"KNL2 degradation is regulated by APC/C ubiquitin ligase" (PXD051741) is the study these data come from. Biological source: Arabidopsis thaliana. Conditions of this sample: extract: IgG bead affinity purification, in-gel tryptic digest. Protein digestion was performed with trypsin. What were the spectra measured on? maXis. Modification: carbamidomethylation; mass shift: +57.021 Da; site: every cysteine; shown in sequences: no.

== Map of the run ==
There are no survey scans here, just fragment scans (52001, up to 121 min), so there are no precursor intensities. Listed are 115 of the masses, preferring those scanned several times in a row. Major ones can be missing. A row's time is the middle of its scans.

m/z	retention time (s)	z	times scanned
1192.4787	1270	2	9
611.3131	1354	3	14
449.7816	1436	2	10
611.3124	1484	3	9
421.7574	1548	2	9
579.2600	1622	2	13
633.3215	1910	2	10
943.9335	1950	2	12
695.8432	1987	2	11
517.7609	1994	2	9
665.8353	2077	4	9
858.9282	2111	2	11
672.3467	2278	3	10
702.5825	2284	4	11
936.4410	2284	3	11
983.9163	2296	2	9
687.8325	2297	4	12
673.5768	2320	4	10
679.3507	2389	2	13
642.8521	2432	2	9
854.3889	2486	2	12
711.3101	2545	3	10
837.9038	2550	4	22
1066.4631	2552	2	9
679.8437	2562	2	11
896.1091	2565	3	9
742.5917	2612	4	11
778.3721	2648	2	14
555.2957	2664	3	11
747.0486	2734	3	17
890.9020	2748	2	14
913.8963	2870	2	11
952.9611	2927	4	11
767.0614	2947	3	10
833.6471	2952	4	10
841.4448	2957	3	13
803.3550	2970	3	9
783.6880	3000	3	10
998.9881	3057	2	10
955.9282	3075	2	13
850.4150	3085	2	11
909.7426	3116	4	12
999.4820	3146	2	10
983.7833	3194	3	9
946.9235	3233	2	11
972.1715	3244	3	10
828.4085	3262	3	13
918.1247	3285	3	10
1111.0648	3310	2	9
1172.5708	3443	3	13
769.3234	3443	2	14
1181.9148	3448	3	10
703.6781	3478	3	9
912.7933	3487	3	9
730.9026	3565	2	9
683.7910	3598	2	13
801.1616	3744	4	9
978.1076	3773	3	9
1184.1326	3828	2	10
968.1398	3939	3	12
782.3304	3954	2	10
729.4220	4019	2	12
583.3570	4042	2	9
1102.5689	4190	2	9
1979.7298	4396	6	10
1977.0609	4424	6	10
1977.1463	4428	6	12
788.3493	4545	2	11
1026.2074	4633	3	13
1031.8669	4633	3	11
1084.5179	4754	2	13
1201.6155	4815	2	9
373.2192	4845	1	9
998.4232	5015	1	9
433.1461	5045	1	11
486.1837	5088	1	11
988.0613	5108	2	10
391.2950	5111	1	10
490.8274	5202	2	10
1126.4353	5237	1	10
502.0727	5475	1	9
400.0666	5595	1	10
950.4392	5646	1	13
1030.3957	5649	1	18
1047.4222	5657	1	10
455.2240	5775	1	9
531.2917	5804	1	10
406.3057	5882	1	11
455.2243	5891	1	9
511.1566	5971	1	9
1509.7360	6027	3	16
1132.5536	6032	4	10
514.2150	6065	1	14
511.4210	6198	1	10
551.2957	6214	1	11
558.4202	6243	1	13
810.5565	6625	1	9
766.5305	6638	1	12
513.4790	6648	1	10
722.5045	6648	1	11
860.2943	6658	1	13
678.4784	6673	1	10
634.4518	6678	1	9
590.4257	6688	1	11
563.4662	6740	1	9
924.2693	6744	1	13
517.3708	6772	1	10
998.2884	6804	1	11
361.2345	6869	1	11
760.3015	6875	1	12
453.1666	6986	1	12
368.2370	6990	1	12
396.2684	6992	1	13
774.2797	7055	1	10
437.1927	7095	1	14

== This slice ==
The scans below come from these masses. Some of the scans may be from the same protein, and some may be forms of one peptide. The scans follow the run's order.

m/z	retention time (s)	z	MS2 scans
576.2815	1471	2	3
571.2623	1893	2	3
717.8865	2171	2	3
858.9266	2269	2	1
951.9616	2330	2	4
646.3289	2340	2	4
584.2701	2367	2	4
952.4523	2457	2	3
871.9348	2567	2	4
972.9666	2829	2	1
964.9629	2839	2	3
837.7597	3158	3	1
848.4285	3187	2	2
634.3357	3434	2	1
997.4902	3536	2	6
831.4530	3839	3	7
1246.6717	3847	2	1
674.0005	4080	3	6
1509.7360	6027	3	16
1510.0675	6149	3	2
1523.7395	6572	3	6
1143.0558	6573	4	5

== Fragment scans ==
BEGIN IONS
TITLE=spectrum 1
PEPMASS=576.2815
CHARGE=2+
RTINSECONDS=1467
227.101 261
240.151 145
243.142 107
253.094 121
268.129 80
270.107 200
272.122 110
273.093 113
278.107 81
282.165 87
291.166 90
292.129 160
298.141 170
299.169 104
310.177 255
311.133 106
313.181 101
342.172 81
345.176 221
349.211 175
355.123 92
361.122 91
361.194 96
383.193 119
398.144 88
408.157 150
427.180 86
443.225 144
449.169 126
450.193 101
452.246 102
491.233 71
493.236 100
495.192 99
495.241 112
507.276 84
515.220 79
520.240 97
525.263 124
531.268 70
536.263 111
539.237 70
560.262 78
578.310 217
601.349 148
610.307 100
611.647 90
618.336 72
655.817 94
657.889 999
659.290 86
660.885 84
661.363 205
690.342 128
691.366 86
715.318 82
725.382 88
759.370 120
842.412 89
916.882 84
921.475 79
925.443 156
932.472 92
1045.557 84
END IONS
Explained peaks: {"y4": 525.26, "y6": 725.38, "b2": 227.10, "b3": 298.14, "b4": 427.18, "y3-NH3": 345.18}
Best hit: (+26)-AEAESLYQSK (0.35)
Protein: Keratin, type II cytoskeletal 1 (KRT1, P04264, Homo sapiens) (or a close relative), a common contaminant, if the peptide is right

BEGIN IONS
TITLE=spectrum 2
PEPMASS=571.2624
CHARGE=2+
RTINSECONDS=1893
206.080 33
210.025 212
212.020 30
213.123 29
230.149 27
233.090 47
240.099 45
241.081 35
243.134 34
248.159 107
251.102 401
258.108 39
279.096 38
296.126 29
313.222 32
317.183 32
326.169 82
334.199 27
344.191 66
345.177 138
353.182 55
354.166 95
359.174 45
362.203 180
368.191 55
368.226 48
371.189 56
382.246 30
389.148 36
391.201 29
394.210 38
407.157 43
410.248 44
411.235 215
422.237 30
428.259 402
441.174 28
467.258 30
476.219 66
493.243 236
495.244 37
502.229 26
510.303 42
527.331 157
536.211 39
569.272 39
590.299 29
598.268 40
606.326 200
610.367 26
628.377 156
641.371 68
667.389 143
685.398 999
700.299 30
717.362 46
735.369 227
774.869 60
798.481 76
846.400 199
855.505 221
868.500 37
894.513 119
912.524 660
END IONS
Explained peaks: {"y2": 248.16, "y3": 362.20, "y4": 493.24, "y5": 606.33, "y6": 735.37, "y6²⁺": 368.19, "b2": 279.10, "b3": 407.16, "y2-H2O": 230.15, "y3-H2O": 344.19, "y3-NH3": 345.18, "y4-NH3": 476.22, "y6-H2O": 717.36, "y7-NH3": 846.40, "b3-H2O": 389.15, "a2": 251.10, "internal QEL-H2O": 353.18, "internal LMN": 359.17, "internal QEL": 371.19, "internal QELM": 502.23}
Best hit: DYQELMNTK (0.99)
Protein: Keratin, type II cytoskeletal 1 (KRT1, P04264, Homo sapiens) (or a close relative), a common contaminant

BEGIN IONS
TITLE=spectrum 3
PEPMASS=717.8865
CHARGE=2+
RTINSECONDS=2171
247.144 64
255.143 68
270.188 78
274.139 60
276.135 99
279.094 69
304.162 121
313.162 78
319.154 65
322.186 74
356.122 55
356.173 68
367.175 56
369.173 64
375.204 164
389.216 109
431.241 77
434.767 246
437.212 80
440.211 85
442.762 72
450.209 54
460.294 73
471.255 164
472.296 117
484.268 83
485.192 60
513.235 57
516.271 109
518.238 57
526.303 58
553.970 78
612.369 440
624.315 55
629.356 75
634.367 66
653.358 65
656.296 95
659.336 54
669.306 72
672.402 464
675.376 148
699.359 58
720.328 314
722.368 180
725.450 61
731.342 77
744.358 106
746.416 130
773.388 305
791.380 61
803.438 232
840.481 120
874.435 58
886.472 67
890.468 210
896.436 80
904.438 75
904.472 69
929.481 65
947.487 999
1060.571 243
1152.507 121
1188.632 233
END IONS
Explained peaks: {"y6": 675.38, "y7": 746.42, "y8": 803.44, "y9": 890.47, "y10": 947.49, "y11": 1060.57, "y13": 1188.63, "b2": 247.14, "b3": 304.16, "b4": 375.20, "y10-H2O": 929.48, "internal SSV": 274.14, "internal FGA": 276.14, "internal FGAI": 389.22}
Best hit: VFGAIGSGASSVVQR (0.99)
Protein: Mitogen-activated protein kinase kinase 3 (MKK3, O80396)

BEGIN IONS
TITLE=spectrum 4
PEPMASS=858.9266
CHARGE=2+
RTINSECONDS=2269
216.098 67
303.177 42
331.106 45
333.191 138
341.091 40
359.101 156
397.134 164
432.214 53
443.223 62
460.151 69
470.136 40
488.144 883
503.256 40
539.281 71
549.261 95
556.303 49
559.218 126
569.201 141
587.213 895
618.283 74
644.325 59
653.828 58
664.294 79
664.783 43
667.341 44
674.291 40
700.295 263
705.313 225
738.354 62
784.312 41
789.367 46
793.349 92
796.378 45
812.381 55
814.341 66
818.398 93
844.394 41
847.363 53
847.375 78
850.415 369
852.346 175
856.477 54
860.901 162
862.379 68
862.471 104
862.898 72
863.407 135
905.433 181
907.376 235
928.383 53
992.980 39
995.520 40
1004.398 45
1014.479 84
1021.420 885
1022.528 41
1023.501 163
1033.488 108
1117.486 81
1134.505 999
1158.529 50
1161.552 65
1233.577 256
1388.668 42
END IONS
Explained peaks: {"y2": 303.18, "y3": 432.21, "y4": 503.26, "y5": 618.28, "y6": 705.31, "y7": 818.40, "y8": 905.43, "y9": 1033.49, "y10": 1161.55, "y12": 1388.67, "y13²⁺": 738.35, "b4": 443.22, "b5": 556.30, "b5-NH3": 539.28, "b6-NH3": 667.34, "b9-NH3": 995.52, "prec-NH3²⁺": 850.42}
Best hit: QISNLQQSISDAEQR (0.99)
Protein: Keratin, type II cytoskeletal 1 (KRT1, P04264, Homo sapiens) (or a close relative), a common contaminant

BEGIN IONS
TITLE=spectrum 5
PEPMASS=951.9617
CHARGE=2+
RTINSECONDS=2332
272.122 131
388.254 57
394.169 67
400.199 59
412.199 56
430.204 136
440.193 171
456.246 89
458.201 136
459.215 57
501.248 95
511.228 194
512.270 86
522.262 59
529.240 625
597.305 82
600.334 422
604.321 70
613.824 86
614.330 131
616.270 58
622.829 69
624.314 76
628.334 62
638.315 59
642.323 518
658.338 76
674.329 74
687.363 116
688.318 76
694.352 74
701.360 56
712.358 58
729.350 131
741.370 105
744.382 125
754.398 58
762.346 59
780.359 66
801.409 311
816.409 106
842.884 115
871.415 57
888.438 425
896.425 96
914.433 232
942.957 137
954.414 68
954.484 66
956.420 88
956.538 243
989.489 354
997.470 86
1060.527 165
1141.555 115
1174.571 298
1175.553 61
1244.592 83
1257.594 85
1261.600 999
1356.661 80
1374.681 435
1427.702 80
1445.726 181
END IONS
Explained peaks: {"y3": 388.25, "y5": 600.33, "y6": 687.36, "y7": 744.38, "y8": 801.41, "y9": 888.44, "y10": 989.49, "y11": 1060.53, "y12": 1174.57, "y13": 1261.60, "y14": 1374.68, "y15": 1445.73, "y16²⁺": 816.41, "b3": 272.12, "b4": 458.20, "b5": 529.24, "b6": 642.32, "b7": 729.35, "b9": 914.43, "y9-NH3": 871.42, "y14-H2O": 1356.66, "y15-H2O": 1427.70, "b4-H2O": 440.19, "b5-H2O": 511.23, "b6-H2O": 624.31, "b9-H2O": 896.43, "b10-H2O": 997.47, "a4": 430.20, "a5": 501.25, "a6": 614.33, "a7": 701.36, "prec-H2O²⁺": 942.96, "internal AAWA": 400.20}
Best hit: EAAWAISNATSGGSPDQIK (0.99)
Protein: Importin subunit alpha-2 (IMPA2, F4JL11)

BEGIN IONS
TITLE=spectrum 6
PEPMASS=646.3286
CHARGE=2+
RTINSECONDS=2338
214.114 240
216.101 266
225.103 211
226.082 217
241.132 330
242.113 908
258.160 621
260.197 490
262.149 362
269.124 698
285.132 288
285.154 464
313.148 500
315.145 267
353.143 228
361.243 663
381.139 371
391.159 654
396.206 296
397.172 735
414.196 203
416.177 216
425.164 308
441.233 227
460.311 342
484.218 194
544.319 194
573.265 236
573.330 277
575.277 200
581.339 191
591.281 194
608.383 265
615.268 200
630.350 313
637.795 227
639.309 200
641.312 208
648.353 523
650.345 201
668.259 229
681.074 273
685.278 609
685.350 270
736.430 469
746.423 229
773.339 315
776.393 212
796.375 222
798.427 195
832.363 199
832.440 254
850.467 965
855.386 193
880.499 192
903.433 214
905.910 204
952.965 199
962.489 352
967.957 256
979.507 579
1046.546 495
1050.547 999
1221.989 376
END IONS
Explained peaks: {"y2": 260.20, "y3": 361.24, "y4": 460.31, "y6": 736.43, "y7": 850.47, "y8": 979.51, "y9": 1050.55, "b2": 242.11, "b3": 313.15, "b6": 685.28, "y8-NH3": 962.49, "b4-NH3": 425.16, "b6-NH3": 668.26, "a2": 214.11, "a3": 285.15, "internal NEF": 391.16}
Best hit: (+26)-TNAENEFVTIK (0.80)
Protein: Keratin, type II cytoskeletal 1 (KRT1, P04264, Homo sapiens) (or a close relative), a common contaminant, if the peptide is right

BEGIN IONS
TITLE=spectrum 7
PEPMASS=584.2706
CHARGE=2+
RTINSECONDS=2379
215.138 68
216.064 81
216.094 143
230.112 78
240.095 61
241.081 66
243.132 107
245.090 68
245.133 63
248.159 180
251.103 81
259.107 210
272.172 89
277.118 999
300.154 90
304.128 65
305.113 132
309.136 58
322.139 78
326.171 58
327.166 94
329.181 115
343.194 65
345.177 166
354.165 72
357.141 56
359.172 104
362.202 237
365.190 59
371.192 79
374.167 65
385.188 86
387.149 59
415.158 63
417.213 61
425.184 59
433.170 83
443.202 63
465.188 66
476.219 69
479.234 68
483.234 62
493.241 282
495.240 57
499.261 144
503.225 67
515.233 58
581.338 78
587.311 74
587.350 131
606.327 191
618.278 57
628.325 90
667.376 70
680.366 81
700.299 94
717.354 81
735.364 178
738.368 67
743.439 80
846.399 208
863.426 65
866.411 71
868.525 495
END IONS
Relative to scan 2, this peptide measures about 26.02 Da heavier. The peaks in common include scan 2's y2, y3, y4, y5 and y6. Shifted by that mass: scan 2's b2 to 305.11, b3 to 433.17.
Explained peaks: {"y2": 248.16, "y3": 362.20, "y4": 493.24, "y5": 606.33, "y6": 735.36, "y7": 863.43, "b2": 305.11, "b3": 433.17, "y3-NH3": 345.18, "y4-NH3": 476.22, "y6-H2O": 717.35, "y7-NH3": 846.40, "b3-H2O": 415.16, "a2": 277.12, "internal LMN": 359.17, "internal QEL": 371.19}
Best hit: (+26)-DYQELMNTK (0.85)
Protein: Keratin, type II cytoskeletal 1 (KRT1, P04264, Homo sapiens) (or a close relative), a common contaminant

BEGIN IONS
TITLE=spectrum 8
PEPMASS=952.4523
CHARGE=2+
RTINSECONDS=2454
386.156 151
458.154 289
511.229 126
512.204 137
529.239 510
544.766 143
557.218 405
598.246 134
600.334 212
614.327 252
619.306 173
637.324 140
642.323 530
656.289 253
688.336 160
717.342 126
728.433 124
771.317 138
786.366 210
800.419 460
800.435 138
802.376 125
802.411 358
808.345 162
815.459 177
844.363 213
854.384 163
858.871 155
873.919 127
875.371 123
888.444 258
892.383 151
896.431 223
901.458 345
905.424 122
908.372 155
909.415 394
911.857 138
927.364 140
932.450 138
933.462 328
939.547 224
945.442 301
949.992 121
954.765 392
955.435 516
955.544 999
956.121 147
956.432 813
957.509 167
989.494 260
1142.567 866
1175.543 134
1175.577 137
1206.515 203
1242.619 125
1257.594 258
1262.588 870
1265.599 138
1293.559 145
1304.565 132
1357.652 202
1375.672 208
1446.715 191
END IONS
Against scan 5, this peptide measures about 0.98 Da heavier. Shared peaks include that scan's b5, b6, y5, y9 and y10. Moved by the same mass: scan 5's y12 to 1175.54, y13 to 1262.59, y14 to 1375.67, y15 to 1446.72.
Explained peaks: {"y5": 600.33, "y9": 888.44, "y10": 989.49, "y12": 1175.54, "y13": 1262.59, "y14": 1375.67, "y14²⁺": 688.34, "y15": 1446.72, "b5": 529.24, "b6": 642.32, "b14": 1304.57, "y14-H2O": 1357.65, "b5-H2O": 511.23, "a6": 614.33}
Best hit: EAAWAISN(deam)ATSGGSPDQIK (0.85)
Protein: Importin subunit alpha-2 (IMPA2, F4JL11)

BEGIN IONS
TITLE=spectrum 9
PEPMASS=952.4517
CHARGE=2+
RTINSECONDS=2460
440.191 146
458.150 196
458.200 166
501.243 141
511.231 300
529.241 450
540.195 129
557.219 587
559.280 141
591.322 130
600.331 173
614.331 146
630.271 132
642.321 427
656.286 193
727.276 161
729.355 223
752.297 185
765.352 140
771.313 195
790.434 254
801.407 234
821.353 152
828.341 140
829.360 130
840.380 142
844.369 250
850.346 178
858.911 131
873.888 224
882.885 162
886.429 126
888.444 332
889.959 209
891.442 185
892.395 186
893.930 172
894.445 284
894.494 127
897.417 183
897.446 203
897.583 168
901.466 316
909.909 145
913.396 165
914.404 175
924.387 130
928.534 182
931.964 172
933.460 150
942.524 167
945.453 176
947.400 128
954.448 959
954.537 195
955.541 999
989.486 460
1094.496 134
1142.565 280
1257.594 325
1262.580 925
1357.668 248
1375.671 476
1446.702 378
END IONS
The same precursor as scan 8 and at about the same time. The peaks in common include that scan's b5, b6, y5, y9, y10, y13, y14 and y15.
Explained peaks: {"y5": 600.33, "y8": 801.41, "y9": 888.44, "y10": 989.49, "y13": 1262.58, "y14": 1375.67, "y15": 1446.70, "b4": 458.20, "b5": 529.24, "b6": 642.32, "b7": 729.36, "b8": 844.37, "y14-H2O": 1357.67, "b4-H2O": 440.19, "b5-H2O": 511.23, "b9-H2O": 897.42, "a5": 501.24, "a6": 614.33}
Best hit: EAAWAISN(deam)ATSGGSPDQIK (0.98)
Protein: Importin subunit alpha-2 (IMPA2, F4JL11)

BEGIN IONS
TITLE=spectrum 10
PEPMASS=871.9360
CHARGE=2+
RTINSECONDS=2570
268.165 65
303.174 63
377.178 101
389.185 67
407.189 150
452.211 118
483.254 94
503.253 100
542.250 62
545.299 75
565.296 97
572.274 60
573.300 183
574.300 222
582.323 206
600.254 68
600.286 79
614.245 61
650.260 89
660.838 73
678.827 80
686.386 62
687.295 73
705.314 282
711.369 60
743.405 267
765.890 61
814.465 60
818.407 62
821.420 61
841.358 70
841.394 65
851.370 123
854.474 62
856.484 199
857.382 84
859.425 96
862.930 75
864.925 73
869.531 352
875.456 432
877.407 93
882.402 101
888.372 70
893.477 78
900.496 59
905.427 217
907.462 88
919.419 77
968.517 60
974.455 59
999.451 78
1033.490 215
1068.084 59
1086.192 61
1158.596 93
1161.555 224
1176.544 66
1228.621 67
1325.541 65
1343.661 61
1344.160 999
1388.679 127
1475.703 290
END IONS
Compared with scan 4, the neutral mass is about 26.02 Da heavier. Recurring here: that scan's y2, y4, y6, y7, y8, y9, y10 and y12. Moved by the same mass: scan 4's b5 to 582.32.
Explained peaks: {"y2": 303.17, "y4": 503.25, "y6": 705.31, "y7": 818.41, "y8": 905.43, "y9": 1033.49, "y10": 1161.56, "y12": 1388.68, "y13": 1475.70, "b2": 268.17, "b5": 582.32, "y6-H2O": 687.30, "y10-H2O²⁺": 572.27, "b4-NH3": 452.21, "b5-NH3": 565.30, "b7-NH3": 821.42, "b8-H2O": 907.46, "prec-H2O²⁺": 862.93}
Best hit: (+26)-QISNLQQSISDAEQR (0.85)
Protein: Keratin, type II cytoskeletal 1 (KRT1, P04264, Homo sapiens) (or a close relative), a common contaminant

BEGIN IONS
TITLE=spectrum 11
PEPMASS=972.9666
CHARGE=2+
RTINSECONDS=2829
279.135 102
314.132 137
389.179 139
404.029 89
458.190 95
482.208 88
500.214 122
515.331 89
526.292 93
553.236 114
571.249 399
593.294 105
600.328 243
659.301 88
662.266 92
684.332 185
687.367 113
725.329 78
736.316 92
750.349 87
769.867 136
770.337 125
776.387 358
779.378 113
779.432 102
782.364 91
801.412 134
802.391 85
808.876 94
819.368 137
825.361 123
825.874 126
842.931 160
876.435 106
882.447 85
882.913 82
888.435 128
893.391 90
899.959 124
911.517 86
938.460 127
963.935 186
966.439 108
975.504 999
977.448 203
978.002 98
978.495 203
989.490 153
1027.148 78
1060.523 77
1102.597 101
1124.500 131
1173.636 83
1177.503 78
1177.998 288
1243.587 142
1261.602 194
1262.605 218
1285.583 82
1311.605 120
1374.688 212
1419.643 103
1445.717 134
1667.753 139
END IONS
Relative to scan 5, this peptide measures about 42.01 Da heavier. The peaks in common include that scan's y6, y8, y9, y10, y11, y13, y14 and y15. Shifted by that mass: that scan's b3 to 314.13, b4 to 500.21, b5 to 571.25, b6 to 684.33.
Explained peaks: {"y5": 600.33, "y6": 687.37, "y8": 801.41, "y9": 888.44, "y10": 989.49, "y11": 1060.52, "y13": 1261.60, "y14": 1374.69, "y15": 1445.72, "b3": 314.13, "b4": 500.21, "b5": 571.25, "b6": 684.33, "y13-H2O": 1243.59, "y17-H2O²⁺": 842.93, "b4-H2O": 482.21, "b5-H2O": 553.24, "b17-H2O": 1667.75, "y13 M+1": 1262.61}
Best hit: (ac)-EAAWAISNATSGGSPDQIK (0.90)
Protein: Importin subunit alpha-2 (IMPA2, F4JL11)

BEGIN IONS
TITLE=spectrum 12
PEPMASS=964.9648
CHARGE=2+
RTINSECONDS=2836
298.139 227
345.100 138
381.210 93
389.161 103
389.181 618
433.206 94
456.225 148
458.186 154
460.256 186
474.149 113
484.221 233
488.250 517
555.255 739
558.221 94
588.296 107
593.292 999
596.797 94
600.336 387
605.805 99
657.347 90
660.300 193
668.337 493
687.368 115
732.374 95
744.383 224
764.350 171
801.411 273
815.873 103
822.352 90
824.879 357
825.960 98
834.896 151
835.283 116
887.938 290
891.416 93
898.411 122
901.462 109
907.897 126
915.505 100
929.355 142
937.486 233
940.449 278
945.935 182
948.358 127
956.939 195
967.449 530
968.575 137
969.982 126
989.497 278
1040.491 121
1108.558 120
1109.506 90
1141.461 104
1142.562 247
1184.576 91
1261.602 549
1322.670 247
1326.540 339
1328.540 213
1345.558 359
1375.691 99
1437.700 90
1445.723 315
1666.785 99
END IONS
Against scan 5, the neutral mass is about 26.01 Da heavier. Recurring here: that scan's y5, y6, y7, y8, y10, y13 and y15. Moved by the same mass: that scan's b5 to 555.26, b6 to 668.34, b9 to 940.45.
Explained peaks: {"y5": 600.34, "y6": 687.37, "y7": 744.38, "y8": 801.41, "y10": 989.50, "y13": 1261.60, "y15": 1445.72, "b3": 298.14, "b4": 484.22, "b5": 555.26, "b6": 668.34, "b9": 940.45, "a4": 456.23}
Best hit: (+26)-EAAWAISNATSGGSPDQIK (0.90)
Protein: Importin subunit alpha-2 (IMPA2, F4JL11)

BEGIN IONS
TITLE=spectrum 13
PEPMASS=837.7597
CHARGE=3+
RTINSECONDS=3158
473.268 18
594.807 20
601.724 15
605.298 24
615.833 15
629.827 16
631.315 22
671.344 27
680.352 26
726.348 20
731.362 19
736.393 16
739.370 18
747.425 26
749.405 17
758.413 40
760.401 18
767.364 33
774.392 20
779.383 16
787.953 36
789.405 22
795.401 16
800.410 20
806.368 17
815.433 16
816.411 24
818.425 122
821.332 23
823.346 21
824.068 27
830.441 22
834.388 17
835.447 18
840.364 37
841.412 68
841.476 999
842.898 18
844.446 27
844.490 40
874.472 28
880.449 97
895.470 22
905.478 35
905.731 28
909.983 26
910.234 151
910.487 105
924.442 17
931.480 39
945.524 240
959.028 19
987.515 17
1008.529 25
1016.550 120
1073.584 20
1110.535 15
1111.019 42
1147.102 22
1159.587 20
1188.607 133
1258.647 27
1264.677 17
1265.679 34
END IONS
Explained peaks: {"y8": 818.43, "y12": 1188.61, "y12²⁺": 594.81, "y16²⁺": 816.41, "b7": 767.36, "b8": 880.45, "y8-H2O": 800.41, "a7": 739.37}
Best hit: (+26)-EGLQANQLPQFAPSSVPASSTVEK (0.40)
Protein: a variant or close relative of Importin subunit alpha-2 (IMPA2, F4JL11), if the peptide is right

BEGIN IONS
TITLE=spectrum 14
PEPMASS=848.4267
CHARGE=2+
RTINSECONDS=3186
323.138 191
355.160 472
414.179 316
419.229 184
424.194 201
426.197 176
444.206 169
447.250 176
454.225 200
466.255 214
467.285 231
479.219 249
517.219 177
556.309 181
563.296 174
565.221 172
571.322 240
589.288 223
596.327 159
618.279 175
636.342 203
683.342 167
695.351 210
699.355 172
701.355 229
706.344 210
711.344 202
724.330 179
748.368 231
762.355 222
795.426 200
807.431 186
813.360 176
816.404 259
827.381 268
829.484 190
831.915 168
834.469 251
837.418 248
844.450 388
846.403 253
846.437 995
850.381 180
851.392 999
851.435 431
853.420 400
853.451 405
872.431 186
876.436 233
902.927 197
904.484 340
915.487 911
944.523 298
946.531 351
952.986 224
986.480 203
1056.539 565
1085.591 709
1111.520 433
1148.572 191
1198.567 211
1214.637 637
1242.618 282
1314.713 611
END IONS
Explained peaks: {"y7": 701.36, "y11": 1056.54, "y12": 1242.62, "b3": 355.16, "b4": 454.23, "b6": 711.34, "y7-H2O": 683.34, "b11-NH3": 1148.57}
Best hit: (+26)-EQAVWALGNVAGDSPR (0.40)
Protein: Importin subunit alpha-2 (IMPA2, F4JL11) (or a close relative), if the peptide is right

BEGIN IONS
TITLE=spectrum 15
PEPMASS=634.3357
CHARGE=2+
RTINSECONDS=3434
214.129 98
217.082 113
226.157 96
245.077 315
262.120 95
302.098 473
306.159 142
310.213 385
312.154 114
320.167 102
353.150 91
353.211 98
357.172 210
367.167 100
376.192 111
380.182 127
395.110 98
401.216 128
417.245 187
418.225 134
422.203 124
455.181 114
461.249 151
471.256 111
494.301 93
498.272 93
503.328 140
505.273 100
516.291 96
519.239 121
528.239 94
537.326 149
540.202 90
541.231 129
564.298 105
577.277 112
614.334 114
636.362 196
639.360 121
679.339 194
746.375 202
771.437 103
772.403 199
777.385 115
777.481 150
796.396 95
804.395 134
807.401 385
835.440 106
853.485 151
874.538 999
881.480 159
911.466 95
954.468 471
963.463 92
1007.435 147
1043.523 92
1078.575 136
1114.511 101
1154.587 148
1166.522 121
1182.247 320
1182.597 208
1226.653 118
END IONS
Explained peaks: {"y3": 417.25, "y5": 679.34, "y6": 807.40, "y7": 954.47, "y9": 1154.59}
Best hit: ISIFQFDIER (0.90)
Protein: tRNA pseudouridine(55) synthase (F18O22_250, Q9LY83)

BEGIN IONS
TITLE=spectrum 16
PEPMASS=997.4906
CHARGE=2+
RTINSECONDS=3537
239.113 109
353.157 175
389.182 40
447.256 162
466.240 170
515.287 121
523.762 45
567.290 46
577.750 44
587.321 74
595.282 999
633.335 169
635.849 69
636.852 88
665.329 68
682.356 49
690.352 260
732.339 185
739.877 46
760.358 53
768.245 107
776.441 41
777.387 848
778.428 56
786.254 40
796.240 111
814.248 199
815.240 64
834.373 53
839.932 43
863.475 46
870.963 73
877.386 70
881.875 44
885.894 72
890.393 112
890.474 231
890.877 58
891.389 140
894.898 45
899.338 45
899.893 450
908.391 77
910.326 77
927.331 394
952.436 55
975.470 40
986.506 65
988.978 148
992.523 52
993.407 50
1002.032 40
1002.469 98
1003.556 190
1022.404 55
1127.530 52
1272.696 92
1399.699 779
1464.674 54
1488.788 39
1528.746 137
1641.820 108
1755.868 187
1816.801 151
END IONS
Explained peaks: {"y6": 776.44, "y7": 863.48, "y8": 992.52, "y11": 1399.70, "y12": 1528.75, "y13": 1641.82, "y14": 1755.87, "b2": 239.11, "b3": 353.16, "b4": 466.24, "b5": 595.28, "b8": 1002.47, "a5": 567.29, "prec-NH3²⁺": 988.98}
Best hit: THNLEPYFESFINNLR (0.90)
Protein: Keratin, type II cytoskeletal 1 (KRT1, P04264, Homo sapiens) (or a close relative), a common contaminant

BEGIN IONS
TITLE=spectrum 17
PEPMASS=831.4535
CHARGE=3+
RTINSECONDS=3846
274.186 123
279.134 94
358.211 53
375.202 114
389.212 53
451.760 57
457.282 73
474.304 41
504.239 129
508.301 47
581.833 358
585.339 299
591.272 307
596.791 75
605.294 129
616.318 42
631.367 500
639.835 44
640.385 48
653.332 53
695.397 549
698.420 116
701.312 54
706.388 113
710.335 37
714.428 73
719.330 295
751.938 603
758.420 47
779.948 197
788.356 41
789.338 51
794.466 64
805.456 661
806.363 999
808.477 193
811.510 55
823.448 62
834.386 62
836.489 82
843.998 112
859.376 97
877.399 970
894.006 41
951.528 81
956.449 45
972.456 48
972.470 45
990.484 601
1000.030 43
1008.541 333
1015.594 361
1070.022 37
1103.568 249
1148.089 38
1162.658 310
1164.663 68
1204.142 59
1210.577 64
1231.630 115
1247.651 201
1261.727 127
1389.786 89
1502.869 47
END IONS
Explained peaks: {"y2": 274.19, "y3": 389.21, "y4": 504.24, "y5": 591.27, "y6": 719.33, "y7": 806.36, "y8": 877.40, "y9": 990.48, "y10": 1103.57, "y11": 1231.63, "y11²⁺": 616.32, "b7": 706.39, "b8": 805.46, "b9²⁺": 451.76, "b10": 1015.59, "b10²⁺": 508.30, "b11": 1162.66, "b11²⁺": 581.83, "b12": 1261.73, "b12²⁺": 631.37, "b13": 1389.79, "b13²⁺": 695.40, "b14": 1502.87, "b14²⁺": 751.94, "b15²⁺": 808.48, "b16²⁺": 844.00, "y6-H2O": 701.31, "y7-H2O": 788.36, "y7-NH3": 789.34, "y9-H2O": 972.47, "internal PIF": 358.21, "internal FVQ": 375.20, "internal VPIF": 457.28, "internal PIFVQ": 585.34, "internal PIFVQL": 698.42}
Best hit: VVIEHGAVPIFVQLLASQSDDVR (0.99)
Protein: Importin subunit alpha-2 (IMPA2, F4JL11)

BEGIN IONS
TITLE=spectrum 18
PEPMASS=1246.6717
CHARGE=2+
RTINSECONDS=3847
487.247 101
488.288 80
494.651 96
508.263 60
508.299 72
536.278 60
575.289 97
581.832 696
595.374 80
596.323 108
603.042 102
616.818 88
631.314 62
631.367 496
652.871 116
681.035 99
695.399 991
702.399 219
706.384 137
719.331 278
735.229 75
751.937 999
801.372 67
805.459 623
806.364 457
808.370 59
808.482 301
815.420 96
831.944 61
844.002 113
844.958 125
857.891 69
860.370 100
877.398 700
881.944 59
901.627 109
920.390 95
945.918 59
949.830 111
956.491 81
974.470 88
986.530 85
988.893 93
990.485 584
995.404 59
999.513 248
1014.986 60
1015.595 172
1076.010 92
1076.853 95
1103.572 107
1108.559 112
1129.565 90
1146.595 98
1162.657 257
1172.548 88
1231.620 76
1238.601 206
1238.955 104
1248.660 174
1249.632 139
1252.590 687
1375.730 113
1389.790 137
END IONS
The same neutral mass as scan 17, at another charge and at about the same time. Recurring here: that scan's b15²⁺, b16²⁺, y6, y7, y8, y9, y10 and y11.
Explained peaks: {"y6": 719.33, "y7": 806.36, "y8": 877.40, "y9": 990.49, "y10": 1103.57, "y11": 1231.62, "b7": 706.38, "b8": 805.46, "b10": 1015.60, "b11": 1162.66, "b11²⁺": 581.83, "b12²⁺": 631.37, "b13": 1389.79, "b13²⁺": 695.40, "b14²⁺": 751.94, "b15²⁺": 808.48, "b16²⁺": 844.00, "y8-NH3": 860.37, "internal IFVQ": 488.29}
Best hit: VVIEHGAVPIFVQLLASQSDDVR (0.90)
Protein: Importin subunit alpha-2 (IMPA2, F4JL11)

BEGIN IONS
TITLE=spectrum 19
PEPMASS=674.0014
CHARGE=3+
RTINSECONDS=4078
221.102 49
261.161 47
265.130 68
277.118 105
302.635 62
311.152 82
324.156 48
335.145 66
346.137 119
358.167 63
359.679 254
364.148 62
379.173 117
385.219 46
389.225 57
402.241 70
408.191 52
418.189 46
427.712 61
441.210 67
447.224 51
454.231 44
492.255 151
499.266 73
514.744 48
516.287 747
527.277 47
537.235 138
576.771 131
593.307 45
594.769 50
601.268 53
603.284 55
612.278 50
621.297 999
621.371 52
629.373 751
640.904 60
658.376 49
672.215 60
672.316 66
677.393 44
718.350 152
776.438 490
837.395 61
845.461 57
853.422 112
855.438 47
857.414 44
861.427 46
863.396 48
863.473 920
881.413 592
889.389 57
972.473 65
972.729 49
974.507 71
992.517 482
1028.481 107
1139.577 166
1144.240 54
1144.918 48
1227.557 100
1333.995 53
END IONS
Against scan 16, the neutral mass is about 26.02 Da heavier. The peaks in common include scan 16's y6, y7 and y8. Shifted by that mass: scan 16's b2 to 265.13, b3 to 379.17, b4 to 492.26, b5 to 621.30, b8 to 1028.48.
Explained peaks: {"y3": 402.24, "y4": 516.29, "y5": 629.37, "y6": 776.44, "y7": 863.47, "y8": 992.52, "y9": 1139.58, "b2": 265.13, "b3": 379.17, "b4": 492.26, "b5": 621.30, "b5²⁺": 311.15, "b6": 718.35, "b6²⁺": 359.68, "b7": 881.41, "b7²⁺": 441.21, "b8": 1028.48, "b8²⁺": 514.74, "y3-NH3": 385.22, "y4-NH3": 499.27, "y7-H2O": 845.46, "y8-H2O": 974.51, "b5-H2O": 603.28, "b7-H2O": 863.40, "a5": 593.31, "a7": 853.42, "internal FI": 261.16, "internal FE": 277.12, "internal FES-H2O": 346.14, "internal FES": 364.15, "internal PYF": 408.19, "internal NLEP": 454.23, "internal EPYF": 537.24}
Best hit: (+26)-THNLEPYFESFINNLR (0.75)
Protein: Keratin, type II cytoskeletal 1 (KRT1, P04264, Homo sapiens) (or a close relative), a common contaminant, if the peptide is right

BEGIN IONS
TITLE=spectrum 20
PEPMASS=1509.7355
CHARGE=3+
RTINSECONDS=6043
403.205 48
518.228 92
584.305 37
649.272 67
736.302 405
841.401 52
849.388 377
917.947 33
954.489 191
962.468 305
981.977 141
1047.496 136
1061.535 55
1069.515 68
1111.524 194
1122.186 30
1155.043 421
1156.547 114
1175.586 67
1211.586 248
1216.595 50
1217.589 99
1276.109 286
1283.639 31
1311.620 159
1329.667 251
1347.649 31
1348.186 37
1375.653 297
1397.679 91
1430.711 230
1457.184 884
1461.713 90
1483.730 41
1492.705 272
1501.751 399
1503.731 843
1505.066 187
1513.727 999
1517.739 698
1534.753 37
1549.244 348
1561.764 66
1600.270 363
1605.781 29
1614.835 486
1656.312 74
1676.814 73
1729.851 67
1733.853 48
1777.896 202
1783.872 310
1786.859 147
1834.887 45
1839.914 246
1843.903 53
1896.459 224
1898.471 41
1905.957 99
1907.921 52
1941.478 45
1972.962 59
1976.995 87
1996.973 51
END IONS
Explained peaks: {"y3": 403.21, "y4": 518.23, "y5": 649.27, "y6": 736.30, "y7": 849.39, "y8": 962.47, "y9": 1061.54, "y10": 1175.59, "y13": 1492.71, "y14": 1605.78, "y15": 1733.85, "y16": 1834.89, "y16²⁺": 917.95, "y17²⁺": 981.98, "y18²⁺": 1047.50, "y19²⁺": 1111.52, "y20²⁺": 1155.04, "y21²⁺": 1211.59, "y22²⁺": 1276.11, "y23²⁺": 1311.62, "y24²⁺": 1375.65, "y25²⁺": 1457.18, "y26²⁺": 1513.73, "y27²⁺": 1549.24, "y29²⁺": 1656.31, "y30²⁺": 1729.85, "y32²⁺": 1843.90, "b5": 584.31, "b7": 841.40, "b8": 954.49, "b9": 1069.52, "b10": 1216.60, "b11": 1329.67, "b12": 1430.71, "b13": 1501.75, "b14": 1614.84, "b15": 1777.90, "b16": 1905.96, "b17": 1977.00, "b13-H2O": 1483.73, "prec-H2O³⁺": 1503.73}
Best hit: LDNLQQEIDFLTALYQAELSQMQTQISETNVILSMDNNR (0.99)
Protein: Keratin, type II cytoskeletal 1 (KRT1, P04264, Homo sapiens) (or a close relative), a common contaminant

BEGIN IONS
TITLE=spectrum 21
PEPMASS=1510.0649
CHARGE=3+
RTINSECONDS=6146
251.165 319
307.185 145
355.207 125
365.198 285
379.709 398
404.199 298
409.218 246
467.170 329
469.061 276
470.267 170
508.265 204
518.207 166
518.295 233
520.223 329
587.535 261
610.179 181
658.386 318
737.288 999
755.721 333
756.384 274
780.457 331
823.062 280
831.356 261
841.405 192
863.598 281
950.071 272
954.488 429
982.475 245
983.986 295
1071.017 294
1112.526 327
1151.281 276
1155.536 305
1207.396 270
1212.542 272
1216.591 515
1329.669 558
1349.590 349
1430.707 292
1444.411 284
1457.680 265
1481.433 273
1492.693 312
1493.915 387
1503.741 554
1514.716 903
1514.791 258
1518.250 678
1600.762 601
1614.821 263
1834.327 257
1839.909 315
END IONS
Relative to scan 20, the neutral mass is about 0.99 Da heavier. The peaks in common include that scan's b7, b8, b10, b11 and b12. Moved by the same mass, divided by the ion's charge: scan 20's y6 to 737.29, y17²⁺ to 982.48, y20²⁺ to 1155.54, y25²⁺ to 1457.68.
Explained peaks: {"y6": 737.29, "y17²⁺": 982.48, "y20²⁺": 1155.54, "y25²⁺": 1457.68, "b7": 841.41, "b8": 954.49, "b10": 1216.59, "b11": 1329.67, "b12": 1430.71}
Best hit: LDNLQQEIDFLTALYQAELSQMQTQISETNVILSMDNNR(cit) (0.60)
Protein: Keratin, type II cytoskeletal 1 (KRT1, P04264, Homo sapiens) (or a close relative), a common contaminant, if the peptide is right

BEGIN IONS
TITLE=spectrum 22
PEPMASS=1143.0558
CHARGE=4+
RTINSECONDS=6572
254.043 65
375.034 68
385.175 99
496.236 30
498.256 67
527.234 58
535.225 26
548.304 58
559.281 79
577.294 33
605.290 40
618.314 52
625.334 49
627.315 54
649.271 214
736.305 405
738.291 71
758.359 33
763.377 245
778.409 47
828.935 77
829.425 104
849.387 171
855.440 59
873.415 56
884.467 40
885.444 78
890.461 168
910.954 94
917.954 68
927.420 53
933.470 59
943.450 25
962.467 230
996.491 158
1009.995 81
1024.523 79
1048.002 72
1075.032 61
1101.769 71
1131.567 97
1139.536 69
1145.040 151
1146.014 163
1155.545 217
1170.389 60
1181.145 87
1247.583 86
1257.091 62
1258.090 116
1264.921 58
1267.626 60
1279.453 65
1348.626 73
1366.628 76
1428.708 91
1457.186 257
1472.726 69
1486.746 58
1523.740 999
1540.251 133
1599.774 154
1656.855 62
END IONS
Explained peaks: {"y5": 649.27, "y6": 736.31, "y7": 849.39, "y8": 962.47, "y16²⁺": 917.95, "y25²⁺": 1457.19, "y28²⁺": 1599.77, "b3": 385.18, "b4": 498.26, "b8": 996.49, "b12": 1472.73, "b14": 1656.86, "y27-H2O²⁺": 1540.25, "prec³⁺": 1523.74}
Best hit: (ac)-LDNLQQEIDFLTALYQAELSQMQTQISETNVILSMDNNR (0.35)
Protein: Keratin, type II cytoskeletal 1 (KRT1, P04264, Homo sapiens) (or a close relative), a common contaminant, if the peptide is right

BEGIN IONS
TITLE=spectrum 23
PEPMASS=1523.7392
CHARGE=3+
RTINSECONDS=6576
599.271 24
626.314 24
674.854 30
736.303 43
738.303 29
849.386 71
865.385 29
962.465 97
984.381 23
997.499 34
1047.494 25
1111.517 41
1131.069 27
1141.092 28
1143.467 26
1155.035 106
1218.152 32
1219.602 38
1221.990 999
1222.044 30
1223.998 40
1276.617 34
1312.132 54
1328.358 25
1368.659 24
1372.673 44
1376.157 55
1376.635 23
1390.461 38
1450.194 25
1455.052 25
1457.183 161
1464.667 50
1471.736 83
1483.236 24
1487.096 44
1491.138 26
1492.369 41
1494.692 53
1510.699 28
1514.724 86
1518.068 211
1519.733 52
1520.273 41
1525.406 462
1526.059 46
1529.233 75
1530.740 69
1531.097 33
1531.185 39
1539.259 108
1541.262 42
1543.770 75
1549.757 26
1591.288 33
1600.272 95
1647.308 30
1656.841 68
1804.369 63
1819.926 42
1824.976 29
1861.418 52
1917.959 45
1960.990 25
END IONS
Explained peaks: {"y6": 736.30, "y7": 849.39, "y8": 962.47, "y11": 1276.62, "y18²⁺": 1047.49, "y20²⁺": 1155.04, "y25²⁺": 1457.18, "b5": 626.31, "b9": 1111.52, "b13": 1543.77, "b14": 1656.84, "b15": 1819.93, "y29-H2O²⁺": 1647.31, "prec-NH3³⁺": 1518.07}
Best hit: (ac)-LDNLQQEIDFLTALYQAELSQMQTQISETNVILSMDNNR (0.40)
Protein: Keratin, type II cytoskeletal 1 (KRT1, P04264, Homo sapiens) (or a close relative), a common contaminant, if the peptide is right

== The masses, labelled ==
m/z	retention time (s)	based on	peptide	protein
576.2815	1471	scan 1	(+26)-AEAESLYQSK (only a guess)	KRT1 of Homo sapiens (or a close relative), a contaminant, if the peptide is right
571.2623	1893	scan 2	DYQELMNTK	KRT1 of Homo sapiens (or a close relative), a contaminant
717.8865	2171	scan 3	VFGAIGSGASSVVQR	MKK3
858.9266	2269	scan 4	QISNLQQSISDAEQR	KRT1 of Homo sapiens (or a close relative), a contaminant
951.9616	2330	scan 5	EAAWAISNATSGGSPDQIK	IMPA2
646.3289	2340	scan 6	(+26)-TNAENEFVTIK (uncertain)	KRT1 of Homo sapiens (or a close relative), a contaminant, if the peptide is right
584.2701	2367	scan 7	(+26)-DYQELMNTK	KRT1 of Homo sapiens (or a close relative), a contaminant
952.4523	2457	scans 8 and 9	EAAWAISN(deam)ATSGGSPDQIK	IMPA2
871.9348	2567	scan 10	(+26)-QISNLQQSISDAEQR	KRT1 of Homo sapiens (or a close relative), a contaminant
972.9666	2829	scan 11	(ac)-EAAWAISNATSGGSPDQIK	IMPA2
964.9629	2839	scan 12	(+26)-EAAWAISNATSGGSPDQIK	IMPA2
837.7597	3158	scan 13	(+26)-EGLQANQLPQFAPSSVPASSTVEK (only a guess)	a variant or close relative of IMPA2, if the peptide is right
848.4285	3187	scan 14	(+26)-EQAVWALGNVAGDSPR (only a guess)	IMPA2 (or a close relative), if the peptide is right
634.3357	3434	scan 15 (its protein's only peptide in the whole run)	ISIFQFDIER	tRNA pseudouridine(55) synthase (Q9LY83) (rests on one peptide)
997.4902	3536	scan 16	THNLEPYFESFINNLR	KRT1 of Homo sapiens (or a close relative), a contaminant
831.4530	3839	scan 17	VVIEHGAVPIFVQLLASQSDDVR	IMPA2
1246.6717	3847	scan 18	VVIEHGAVPIFVQLLASQSDDVR	IMPA2
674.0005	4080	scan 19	(+26)-THNLEPYFESFINNLR (uncertain)	KRT1 of Homo sapiens (or a close relative), a contaminant, if the peptide is right
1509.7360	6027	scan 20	LDNLQQEIDFLTALYQAELSQMQTQISETNVILSMDNNR	KRT1 of Homo sapiens (or a close relative), a contaminant
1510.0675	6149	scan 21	LDNLQQEIDFLTALYQAELSQMQTQISETNVILSMDNNR(cit) (uncertain)	KRT1 of Homo sapiens (or a close relative), a contaminant, if the peptide is right
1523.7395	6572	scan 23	(ac)-LDNLQQEIDFLTALYQAELSQMQTQISETNVILSMDNNR (only a guess)	KRT1 of Homo sapiens (or a close relative), a contaminant, if the peptide is right
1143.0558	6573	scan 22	(ac)-LDNLQQEIDFLTALYQAELSQMQTQISETNVILSMDNNR (only a guess)	KRT1 of Homo sapiens (or a close relative), a contaminant, if the peptide is right

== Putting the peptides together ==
- Scans 2, 4, 7, 10, 16 and 20: 4 peptides of Keratin, type II cytoskeletal 1 (KRT1, P04264, Homo sapiens), a common contaminant. These scans cover residues 224-239, 305-343, 418-432 and 464-472 of its 644 residues. Scans 1, 6, 19, 21, 22 and 23 may belong here too.
- Scans 5, 8, 9, 11, 12, 17 and 18: 2 peptides of Importin subunit alpha-2 (IMPA2, F4JL11). These scans cover residues 158-180 and 393-411 of its 535 residues. Scans 13 and 14 may belong here too.